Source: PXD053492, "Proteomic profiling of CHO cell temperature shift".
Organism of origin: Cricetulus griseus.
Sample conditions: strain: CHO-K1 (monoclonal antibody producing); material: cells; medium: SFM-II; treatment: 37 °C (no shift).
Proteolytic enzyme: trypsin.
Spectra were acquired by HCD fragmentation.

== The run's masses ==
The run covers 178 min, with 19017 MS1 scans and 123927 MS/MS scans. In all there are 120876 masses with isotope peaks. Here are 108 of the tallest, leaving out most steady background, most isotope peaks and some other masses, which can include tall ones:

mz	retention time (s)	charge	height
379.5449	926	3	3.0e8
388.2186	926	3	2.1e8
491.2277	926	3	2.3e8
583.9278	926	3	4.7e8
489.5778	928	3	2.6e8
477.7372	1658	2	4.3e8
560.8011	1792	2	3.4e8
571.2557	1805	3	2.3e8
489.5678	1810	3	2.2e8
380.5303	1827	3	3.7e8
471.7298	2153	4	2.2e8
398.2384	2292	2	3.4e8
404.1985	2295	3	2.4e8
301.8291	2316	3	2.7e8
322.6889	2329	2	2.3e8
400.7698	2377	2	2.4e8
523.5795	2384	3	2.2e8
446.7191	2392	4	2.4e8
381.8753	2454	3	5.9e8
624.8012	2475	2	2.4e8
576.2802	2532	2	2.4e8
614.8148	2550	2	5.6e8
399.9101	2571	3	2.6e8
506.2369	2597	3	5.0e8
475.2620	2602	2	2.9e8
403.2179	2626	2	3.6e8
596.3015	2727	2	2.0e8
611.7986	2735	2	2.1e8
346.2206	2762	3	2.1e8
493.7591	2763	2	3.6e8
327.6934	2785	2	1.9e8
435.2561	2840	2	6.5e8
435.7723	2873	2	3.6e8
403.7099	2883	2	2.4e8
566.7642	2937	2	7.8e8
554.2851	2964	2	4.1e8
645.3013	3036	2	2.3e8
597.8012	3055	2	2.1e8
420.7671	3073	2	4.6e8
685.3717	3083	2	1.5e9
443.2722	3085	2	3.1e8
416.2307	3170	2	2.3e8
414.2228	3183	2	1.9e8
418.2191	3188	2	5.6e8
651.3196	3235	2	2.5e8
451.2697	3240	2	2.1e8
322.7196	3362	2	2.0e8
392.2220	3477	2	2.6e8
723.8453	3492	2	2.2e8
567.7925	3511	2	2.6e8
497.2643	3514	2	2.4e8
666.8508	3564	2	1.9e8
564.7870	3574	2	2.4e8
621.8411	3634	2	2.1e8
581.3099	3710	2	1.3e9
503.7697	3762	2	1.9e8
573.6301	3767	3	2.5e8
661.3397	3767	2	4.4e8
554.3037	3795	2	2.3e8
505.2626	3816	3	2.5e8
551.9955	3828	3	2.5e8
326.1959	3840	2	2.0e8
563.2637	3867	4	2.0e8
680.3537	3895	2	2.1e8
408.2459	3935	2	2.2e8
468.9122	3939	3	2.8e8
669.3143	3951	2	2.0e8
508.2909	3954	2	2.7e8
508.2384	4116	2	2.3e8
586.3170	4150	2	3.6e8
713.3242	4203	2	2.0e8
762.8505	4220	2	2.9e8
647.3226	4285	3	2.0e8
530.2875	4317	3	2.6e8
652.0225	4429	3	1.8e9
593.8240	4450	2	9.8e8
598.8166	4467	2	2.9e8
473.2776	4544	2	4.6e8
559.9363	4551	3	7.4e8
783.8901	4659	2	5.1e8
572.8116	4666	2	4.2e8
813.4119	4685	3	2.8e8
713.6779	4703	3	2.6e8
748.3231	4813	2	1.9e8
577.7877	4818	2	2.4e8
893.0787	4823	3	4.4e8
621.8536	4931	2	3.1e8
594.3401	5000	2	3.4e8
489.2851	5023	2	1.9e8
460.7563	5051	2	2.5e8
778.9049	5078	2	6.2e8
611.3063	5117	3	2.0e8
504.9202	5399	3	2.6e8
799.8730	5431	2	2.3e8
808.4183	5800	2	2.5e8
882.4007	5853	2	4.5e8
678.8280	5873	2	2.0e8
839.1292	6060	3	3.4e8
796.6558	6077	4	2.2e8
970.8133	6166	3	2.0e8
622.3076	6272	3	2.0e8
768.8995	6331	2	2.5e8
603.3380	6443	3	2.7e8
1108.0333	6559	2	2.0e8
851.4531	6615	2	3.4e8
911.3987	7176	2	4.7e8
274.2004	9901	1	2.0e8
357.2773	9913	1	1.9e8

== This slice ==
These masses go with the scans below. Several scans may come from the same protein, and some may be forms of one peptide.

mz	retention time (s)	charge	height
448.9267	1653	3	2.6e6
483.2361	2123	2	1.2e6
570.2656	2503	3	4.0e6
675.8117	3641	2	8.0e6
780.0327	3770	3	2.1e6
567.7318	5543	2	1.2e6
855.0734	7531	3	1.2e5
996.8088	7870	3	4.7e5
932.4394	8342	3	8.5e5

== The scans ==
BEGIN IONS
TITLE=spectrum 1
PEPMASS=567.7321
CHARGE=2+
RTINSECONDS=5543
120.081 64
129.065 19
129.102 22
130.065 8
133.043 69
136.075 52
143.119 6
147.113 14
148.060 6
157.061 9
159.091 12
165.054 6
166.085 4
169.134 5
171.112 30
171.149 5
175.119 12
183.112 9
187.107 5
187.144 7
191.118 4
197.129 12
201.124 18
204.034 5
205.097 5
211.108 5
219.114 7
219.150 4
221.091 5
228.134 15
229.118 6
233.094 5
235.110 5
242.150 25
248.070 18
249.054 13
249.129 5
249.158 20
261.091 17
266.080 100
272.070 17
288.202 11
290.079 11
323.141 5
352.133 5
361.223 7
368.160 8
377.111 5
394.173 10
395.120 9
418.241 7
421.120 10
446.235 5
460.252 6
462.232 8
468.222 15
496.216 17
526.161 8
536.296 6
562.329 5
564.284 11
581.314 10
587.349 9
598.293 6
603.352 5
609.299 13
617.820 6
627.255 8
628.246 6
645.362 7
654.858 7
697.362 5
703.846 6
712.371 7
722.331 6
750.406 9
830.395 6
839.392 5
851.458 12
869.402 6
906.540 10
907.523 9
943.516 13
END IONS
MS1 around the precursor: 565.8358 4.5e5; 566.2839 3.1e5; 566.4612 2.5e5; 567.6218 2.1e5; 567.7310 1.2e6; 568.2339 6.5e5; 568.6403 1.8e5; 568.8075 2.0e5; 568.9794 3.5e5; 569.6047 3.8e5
Matches:
1. IGAFGYMEC(+57.02)S (99%)
What each peak is:
F immonium 120.081
C(cam) immonium 133.043
Y immonium 136.075
a2 143.119
b2 171.112
b3 242.150
y2-H2O 248.070
y2 266.080
internal-GYM 352.133
internal-FGY 368.160
y3-H2O 377.111
y3 395.120
a5 418.241
internal-MEC(+57.02) 421.120
b5 446.235
y4 526.161
b6 609.299
b7-H2O 722.331

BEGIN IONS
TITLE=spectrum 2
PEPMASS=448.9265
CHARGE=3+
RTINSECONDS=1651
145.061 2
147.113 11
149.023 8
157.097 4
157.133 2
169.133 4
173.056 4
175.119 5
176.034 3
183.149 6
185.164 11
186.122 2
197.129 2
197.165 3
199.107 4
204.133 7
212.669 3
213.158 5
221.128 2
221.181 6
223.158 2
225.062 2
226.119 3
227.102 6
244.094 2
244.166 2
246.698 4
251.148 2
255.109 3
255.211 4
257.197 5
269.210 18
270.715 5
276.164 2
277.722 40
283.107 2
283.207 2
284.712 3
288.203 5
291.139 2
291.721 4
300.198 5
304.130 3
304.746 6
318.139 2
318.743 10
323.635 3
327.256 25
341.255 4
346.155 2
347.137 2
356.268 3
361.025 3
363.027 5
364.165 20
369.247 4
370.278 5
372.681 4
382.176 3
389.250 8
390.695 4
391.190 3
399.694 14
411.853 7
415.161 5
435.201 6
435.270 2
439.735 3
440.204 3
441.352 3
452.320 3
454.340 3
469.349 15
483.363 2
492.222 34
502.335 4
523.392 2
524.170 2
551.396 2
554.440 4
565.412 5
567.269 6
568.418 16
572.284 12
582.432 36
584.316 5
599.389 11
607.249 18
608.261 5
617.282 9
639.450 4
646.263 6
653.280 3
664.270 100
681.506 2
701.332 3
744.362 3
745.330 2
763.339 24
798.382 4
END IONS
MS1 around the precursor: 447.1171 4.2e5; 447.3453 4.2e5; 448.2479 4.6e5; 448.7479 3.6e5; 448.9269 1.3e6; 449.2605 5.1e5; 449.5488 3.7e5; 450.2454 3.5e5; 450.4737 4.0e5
Matches:
1. KKLVIVGDGAC(+57.02)GK (99%)
What each peak is:
internal-GD-CO 145.061
y1 147.113
internal-VG 157.097
internal-GD 173.056
internal-LV-CO 185.164
y2-H2O 186.122
y2 204.133
internal-LV 213.158
internal-DGA 244.094
b2 257.197
b5-NH3(2+) 283.207
b5(2+) 291.721
y6(2+) 304.130
y7-H2O(2+) 323.635
b6(2+) 341.255
y3-H2O 346.155
y3-NH3 347.137
y3 364.165
internal-VIVG 369.247
b3 370.278
y8(2+) 382.176
y4 435.201
a4 441.352
b4-NH3 452.320
internal-KLVI 454.340
b4 469.349
y5 492.222
a5 554.440
b5-NH3 565.412
b5 582.432
y6 607.249
y7-H2O 646.263
y7 664.270
b6 681.506
y8-H2O 745.330
y8 763.339

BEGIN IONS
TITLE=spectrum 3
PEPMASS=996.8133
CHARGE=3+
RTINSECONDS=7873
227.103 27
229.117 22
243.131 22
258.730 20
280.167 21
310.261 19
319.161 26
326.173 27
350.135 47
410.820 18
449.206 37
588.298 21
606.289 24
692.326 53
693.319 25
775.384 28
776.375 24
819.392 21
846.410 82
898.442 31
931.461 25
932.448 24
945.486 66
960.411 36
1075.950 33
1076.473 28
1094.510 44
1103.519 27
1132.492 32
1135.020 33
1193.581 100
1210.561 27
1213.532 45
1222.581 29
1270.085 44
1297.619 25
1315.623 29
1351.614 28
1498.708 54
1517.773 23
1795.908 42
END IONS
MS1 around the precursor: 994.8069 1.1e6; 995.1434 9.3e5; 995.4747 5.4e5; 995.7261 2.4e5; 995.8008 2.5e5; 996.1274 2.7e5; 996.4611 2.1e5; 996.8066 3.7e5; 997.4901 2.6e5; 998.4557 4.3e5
Matches:
1. SKDQFPEVYVPTVFENYVADIEVDGK (90%)
What each peak is:
internal-PE 227.103
internal-EV 229.117
y3 319.161
internal-PEV 326.173
internal-YVAD 449.206
b10-H2O(2+) 588.298
b5 606.289
y7 775.384
y8 846.410
y16(2+) 898.442
b8 931.461
b16-NH3(2+) 932.448
y9 945.486
b9 1094.510
b10 1193.581
y11 1222.581
y12 1351.614
y13 1498.708
y16 1795.908

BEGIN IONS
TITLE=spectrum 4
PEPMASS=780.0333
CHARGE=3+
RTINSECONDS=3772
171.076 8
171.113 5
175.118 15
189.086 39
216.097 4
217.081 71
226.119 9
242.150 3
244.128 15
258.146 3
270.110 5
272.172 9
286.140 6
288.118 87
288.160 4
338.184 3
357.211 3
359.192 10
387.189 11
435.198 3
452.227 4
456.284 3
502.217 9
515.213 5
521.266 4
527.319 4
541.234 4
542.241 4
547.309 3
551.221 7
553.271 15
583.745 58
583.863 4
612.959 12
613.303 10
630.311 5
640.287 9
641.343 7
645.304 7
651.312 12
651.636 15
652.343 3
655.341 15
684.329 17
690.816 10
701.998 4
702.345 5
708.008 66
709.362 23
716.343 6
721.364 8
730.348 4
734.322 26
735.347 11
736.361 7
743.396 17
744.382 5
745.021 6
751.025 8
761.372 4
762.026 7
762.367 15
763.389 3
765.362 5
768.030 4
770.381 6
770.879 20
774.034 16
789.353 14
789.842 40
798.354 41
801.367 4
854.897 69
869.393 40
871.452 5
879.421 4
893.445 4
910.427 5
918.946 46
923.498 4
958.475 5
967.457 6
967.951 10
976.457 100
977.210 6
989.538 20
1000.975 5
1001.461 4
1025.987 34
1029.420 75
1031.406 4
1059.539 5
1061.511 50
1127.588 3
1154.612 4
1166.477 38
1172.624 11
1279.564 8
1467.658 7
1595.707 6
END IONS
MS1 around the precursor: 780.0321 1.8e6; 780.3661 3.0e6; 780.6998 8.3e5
Matches:
1. SEAVDKIQSTLHC(+57.02)C(+57.02)GVTNYR (99%)
What each peak is:
internal-AV 171.113
y1 175.118
a2 189.086
internal-QS 216.097
b2 217.081
internal-IQ 242.150
internal-DK 244.128
internal-GVT 258.146
b3-H2O 270.110
internal-AVD 286.140
b3 288.118
y2 338.184
internal-DKI 357.211
a4 359.192
b4 387.189
y7(2+) 435.198
y3 452.227
internal-VDKI 456.284
b5 502.217
y8(2+) 515.213
b10-H2O(2+) 521.266
y4 553.271
y9(2+) 583.745
b6 630.311
y10(2+) 640.287
y5 652.343
b12(2+) 655.341
y17(3+) 684.329
y11(2+) 690.816
y18(3+) 708.008
y6 709.362
y12(2+) 734.322
b13(2+) 735.347
b7 743.396
y19(3+) 751.025
prec-H2O(3+) 774.034
y13-H2O(2+) 789.353
y13-NH3(2+) 789.842
y13(2+) 798.354
y14(2+) 854.897
y7 869.393
b8 871.452
y15-NH3(2+) 910.427
y15(2+) 918.946
b9 958.475
y16-H2O(2+) 967.457
y16-NH3(2+) 967.951
y16(2+) 976.457
b18(2+) 1000.975
y17(2+) 1025.987
y8 1029.420
b10 1059.539
y18(2+) 1061.511
b11-H2O 1154.612
y9 1166.477
b11 1172.624
y10 1279.564
y12 1467.658
y13 1595.707

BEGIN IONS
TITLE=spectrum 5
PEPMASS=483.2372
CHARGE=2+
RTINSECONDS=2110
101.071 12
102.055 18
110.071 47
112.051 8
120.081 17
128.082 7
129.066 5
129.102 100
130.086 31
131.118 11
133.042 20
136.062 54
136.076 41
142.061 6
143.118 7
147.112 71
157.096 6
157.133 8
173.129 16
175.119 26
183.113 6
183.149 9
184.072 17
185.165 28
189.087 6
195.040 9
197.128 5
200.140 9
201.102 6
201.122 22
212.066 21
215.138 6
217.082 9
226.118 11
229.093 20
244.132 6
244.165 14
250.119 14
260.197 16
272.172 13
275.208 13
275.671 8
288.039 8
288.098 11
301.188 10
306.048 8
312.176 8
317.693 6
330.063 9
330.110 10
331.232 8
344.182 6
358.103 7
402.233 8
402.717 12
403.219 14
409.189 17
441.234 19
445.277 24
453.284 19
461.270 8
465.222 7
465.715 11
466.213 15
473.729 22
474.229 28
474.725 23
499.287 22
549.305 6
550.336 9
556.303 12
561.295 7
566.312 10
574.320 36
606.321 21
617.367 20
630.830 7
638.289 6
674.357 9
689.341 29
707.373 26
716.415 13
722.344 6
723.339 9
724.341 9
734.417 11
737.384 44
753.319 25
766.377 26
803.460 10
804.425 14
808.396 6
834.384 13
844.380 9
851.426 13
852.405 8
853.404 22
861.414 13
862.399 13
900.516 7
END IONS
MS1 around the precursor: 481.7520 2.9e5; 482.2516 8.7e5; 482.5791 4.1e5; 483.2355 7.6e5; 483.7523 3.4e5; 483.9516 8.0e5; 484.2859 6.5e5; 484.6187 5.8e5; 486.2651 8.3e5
Matches:
1. NNYENALK (99%)
What each peak is:
E immonium 102.055
y1-H2O 129.102
y1-NH3 130.086
Y immonium 136.076
y1 147.112
b2-NH3 212.066
b2 229.093
y2 260.197
y3 331.232
y4 445.277
prec-H2O(2+) 474.229
prec-NH3(2+) 474.725
y5 574.320
y6 737.384
y7 851.426
Probable second peptide in the scan: KNPLPPSVGVADKK (3+), giving y2 275.208, b4 453.284, y4 461.270, b5 550.336, b7 734.417, y8 803.460, y9 900.516

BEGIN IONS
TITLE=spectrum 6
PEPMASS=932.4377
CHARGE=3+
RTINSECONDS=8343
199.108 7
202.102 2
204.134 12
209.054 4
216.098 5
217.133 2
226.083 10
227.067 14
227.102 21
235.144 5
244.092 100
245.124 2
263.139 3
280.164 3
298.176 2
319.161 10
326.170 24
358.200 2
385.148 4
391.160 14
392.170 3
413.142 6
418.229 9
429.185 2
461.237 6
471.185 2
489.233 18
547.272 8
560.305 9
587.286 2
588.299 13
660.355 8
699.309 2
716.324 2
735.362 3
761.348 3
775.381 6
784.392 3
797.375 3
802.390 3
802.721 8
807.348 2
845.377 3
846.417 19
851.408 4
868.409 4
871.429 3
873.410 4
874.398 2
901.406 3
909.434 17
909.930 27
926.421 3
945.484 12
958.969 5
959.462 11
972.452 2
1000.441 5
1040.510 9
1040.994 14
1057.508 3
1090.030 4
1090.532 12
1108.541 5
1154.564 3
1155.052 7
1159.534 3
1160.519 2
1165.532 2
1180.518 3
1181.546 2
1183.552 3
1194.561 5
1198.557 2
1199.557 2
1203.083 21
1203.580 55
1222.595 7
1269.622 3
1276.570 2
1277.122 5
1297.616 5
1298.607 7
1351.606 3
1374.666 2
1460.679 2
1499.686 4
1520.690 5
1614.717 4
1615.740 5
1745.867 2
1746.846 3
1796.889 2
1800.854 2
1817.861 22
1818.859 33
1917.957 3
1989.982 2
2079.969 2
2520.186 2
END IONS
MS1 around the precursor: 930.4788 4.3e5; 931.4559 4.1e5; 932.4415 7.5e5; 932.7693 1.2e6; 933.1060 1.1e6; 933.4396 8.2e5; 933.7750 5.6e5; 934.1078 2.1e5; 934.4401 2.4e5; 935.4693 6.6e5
Relative to scan 3, this peptide measures about 193.13 Da lighter. Shared peaks include that scan's y3, y7, y8, y9 and y11.
Matches:
1. DQFPEVYVPTVFENYVADIEVDGK with a sodium ion in place of a proton (+21.982 Da); the site is not settled (90%)
What each peak is:
internal-PT 199.108
y2 204.134
a2 216.098
b2-H2O 226.083
b2-NH3 227.067
internal-PE 227.102
internal-VY-CO 235.144
b2 244.092
internal-VY 263.139
internal-VPT-H2O 280.164
internal-VPT 298.176
y3 319.161
internal-PEV 326.170
b3 391.160
internal-FE(+21.98)N 413.142
y4 418.229
internal-YVPT 461.237
b4-NH3 471.185
internal-PEVY 489.233
y5 547.272
internal-PEVYV 588.299
y6 660.355
b6 716.324
y7 775.381
y21(3+) 802.390
y8 846.417
y22(3+) 851.408
y16(2+) 909.434
y16(2+)+i 909.930
y9 945.484
y17(2+) 958.969
y18(2+) 1040.510
b9-H2O 1057.508
y19(2+) 1090.030
y10-H2O 1090.532
y10 1108.541
y20(2+) 1154.564
b10-NH3 1159.534
y21-NH3(2+) 1194.561
y21(2+) 1203.083
y21(2+)+i 1203.580
y11 1222.595
y13 1520.690
y16 1817.861
y16+i 1818.859
y18 2079.969

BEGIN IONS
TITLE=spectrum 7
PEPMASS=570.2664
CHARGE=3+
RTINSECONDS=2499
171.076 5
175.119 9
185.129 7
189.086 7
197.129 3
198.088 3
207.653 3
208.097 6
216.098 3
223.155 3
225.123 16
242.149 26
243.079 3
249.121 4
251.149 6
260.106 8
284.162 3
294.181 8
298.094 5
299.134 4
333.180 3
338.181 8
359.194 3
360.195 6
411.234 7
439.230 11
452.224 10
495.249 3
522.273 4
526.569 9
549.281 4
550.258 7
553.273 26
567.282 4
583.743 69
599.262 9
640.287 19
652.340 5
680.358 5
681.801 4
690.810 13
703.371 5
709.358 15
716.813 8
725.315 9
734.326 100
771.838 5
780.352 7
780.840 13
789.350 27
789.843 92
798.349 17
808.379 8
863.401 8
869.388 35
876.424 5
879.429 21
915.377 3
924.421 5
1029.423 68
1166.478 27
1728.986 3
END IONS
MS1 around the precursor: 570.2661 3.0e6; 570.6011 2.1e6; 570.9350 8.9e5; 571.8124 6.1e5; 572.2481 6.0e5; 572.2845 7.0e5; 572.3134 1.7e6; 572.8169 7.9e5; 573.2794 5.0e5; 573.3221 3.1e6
Compared with scan 4, the neutral mass is about 629.30 Da lighter. The peaks in common include scan 4's y7, y8, y9, y9(2+), y10(2+), y11(2+), y12(2+) and y13(2+). Shifted by that mass: scan 4's b8 to 242.149 (b2 here).
Matches:
1. IQSTLHC(+57.02)C(+57.02)GVTNYR (99%)
What each peak is:
internal-ST-H2O 171.076
y1 175.119
internal-ST 189.086
internal-QS-H2O 198.088
internal-QS 216.098
internal-LH-CO 223.155
b2-NH3 225.123
b2 242.149
internal-LH 251.149
internal-HC(+57.02) 298.094
y2 338.181
internal-STLH 439.230
y3 452.224
y4 553.273
y9(2+) 583.743
y10(2+) 640.287
y5 652.340
y11-H2O(2+) 681.801
y11(2+) 690.810
y6 709.358
y12-H2O(2+) 725.315
y12(2+) 734.326
y13-H2O(2+) 789.350
y13-NH3(2+) 789.843
y13(2+) 798.349
y7 869.388
y8 1029.423
y9 1166.478

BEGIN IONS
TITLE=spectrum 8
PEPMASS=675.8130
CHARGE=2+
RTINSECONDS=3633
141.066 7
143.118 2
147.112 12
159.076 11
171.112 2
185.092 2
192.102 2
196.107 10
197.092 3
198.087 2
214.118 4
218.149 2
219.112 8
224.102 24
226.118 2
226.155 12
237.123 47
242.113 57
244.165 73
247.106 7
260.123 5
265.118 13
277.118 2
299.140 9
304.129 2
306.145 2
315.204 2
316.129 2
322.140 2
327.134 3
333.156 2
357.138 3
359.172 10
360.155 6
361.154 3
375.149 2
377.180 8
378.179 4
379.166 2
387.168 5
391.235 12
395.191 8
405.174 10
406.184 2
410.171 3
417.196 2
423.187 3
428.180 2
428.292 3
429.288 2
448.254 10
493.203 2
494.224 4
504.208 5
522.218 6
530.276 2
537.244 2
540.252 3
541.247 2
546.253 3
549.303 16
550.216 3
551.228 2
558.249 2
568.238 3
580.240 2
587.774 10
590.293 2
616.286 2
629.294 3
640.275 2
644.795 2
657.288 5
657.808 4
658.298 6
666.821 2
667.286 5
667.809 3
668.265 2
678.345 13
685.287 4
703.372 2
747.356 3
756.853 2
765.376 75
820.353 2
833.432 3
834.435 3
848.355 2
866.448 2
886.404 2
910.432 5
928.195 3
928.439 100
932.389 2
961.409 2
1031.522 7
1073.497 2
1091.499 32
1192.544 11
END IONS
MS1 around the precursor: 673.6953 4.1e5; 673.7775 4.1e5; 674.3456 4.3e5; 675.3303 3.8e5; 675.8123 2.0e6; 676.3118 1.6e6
Matches:
1. GTTYYSETGFPK (99%)
What each peak is:
b2-H2O 141.066
y1 147.112
b2 159.076
y2-H2O 226.155
internal-TY-CO 237.123
b3-H2O 242.113
y2 244.165
internal-TY-H2O 247.106
b3 260.123
internal-TY 265.118
internal-YY-CO 299.140
internal-TGF 306.145
internal-YY 327.134
internal-SETG 375.149
y3 391.235
a4 395.191
b4-H2O 405.174
internal-TYY-H2O 410.171
b4 423.187
internal-TYY 428.180
y4 448.254
y9-H2O(2+) 537.244
y9(2+) 546.253
y5 549.303
b5-H2O 568.238
y10-H2O(2+) 587.774
y6 678.345
y7 765.376
y8-H2O 910.432
y8 928.439
y9-H2O 1073.497
y9 1091.499
y10 1192.544

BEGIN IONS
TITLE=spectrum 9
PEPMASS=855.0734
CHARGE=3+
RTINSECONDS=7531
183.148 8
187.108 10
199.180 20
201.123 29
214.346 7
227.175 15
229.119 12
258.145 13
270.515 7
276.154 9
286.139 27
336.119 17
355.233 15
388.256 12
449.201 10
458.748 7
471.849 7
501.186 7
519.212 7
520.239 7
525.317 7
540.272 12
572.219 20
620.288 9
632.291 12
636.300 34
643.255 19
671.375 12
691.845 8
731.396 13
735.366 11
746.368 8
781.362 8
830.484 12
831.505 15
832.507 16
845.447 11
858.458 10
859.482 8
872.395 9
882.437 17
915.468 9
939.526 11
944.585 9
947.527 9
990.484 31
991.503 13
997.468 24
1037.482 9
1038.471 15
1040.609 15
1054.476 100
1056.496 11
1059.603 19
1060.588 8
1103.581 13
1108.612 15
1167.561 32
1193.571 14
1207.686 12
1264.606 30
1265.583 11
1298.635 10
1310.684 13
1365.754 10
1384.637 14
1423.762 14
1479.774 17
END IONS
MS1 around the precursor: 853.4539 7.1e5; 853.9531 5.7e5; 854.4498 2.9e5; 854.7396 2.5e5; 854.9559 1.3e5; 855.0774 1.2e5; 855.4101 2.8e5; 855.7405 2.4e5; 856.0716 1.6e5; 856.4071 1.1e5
Matches: unknown
A peptide near this m/z would explain some peaks: ILQSSSEIGYDAMLGDFVNM(+15.99)VEK (3+), giving b2 227.175, y2 276.154, b3 355.233, y5 636.300, y6 735.366, b8 858.458, y7 882.437, y8 997.468, b11 1193.571, b12 1264.606

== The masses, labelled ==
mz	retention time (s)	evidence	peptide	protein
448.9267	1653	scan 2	KKLVIVGDGAC(+57.02)GK	Transforming protein RhoA-like protein (A0A061I739)
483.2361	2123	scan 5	NNYENALK	Tspan6
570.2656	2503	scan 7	IQSTLHC(+57.02)C(+57.02)GVTNYR	Tspan6
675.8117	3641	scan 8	GTTYYSETGFPK	Tspan6
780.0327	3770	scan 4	SEAVDKIQSTLHC(+57.02)C(+57.02)GVTNYR	Tspan6
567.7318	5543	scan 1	IGAFGYMEC(+57.02)S	Transforming protein RhoA-like protein (A0A061I739)
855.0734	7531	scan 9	unknown	-
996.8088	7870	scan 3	SKDQFPEVYVPTVFENYVADIEVDGK	Transforming protein RhoA-like protein (A0A061I739)
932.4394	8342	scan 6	DQFPEVYVPTVFENYVADIEVDGK with a sodium ion in place of a proton (+21.982 Da) (unlocalised)	Transforming protein RhoA-like protein (A0A061I739)

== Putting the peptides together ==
- Scans 1, 2, 3 and 6: 4 peptides of Transforming protein RhoA-like protein (H671_4g12612, A0A061I739). These scans cover residues 31-43, 51-76 and 176-185 of its 218 residues.
- Scans 4, 5, 7 and 8: 4 peptides of Tetraspanin (Tspan6, G3H5Y9). These scans cover residues 124-131, 141-160 and 164-175 of its 245 residues.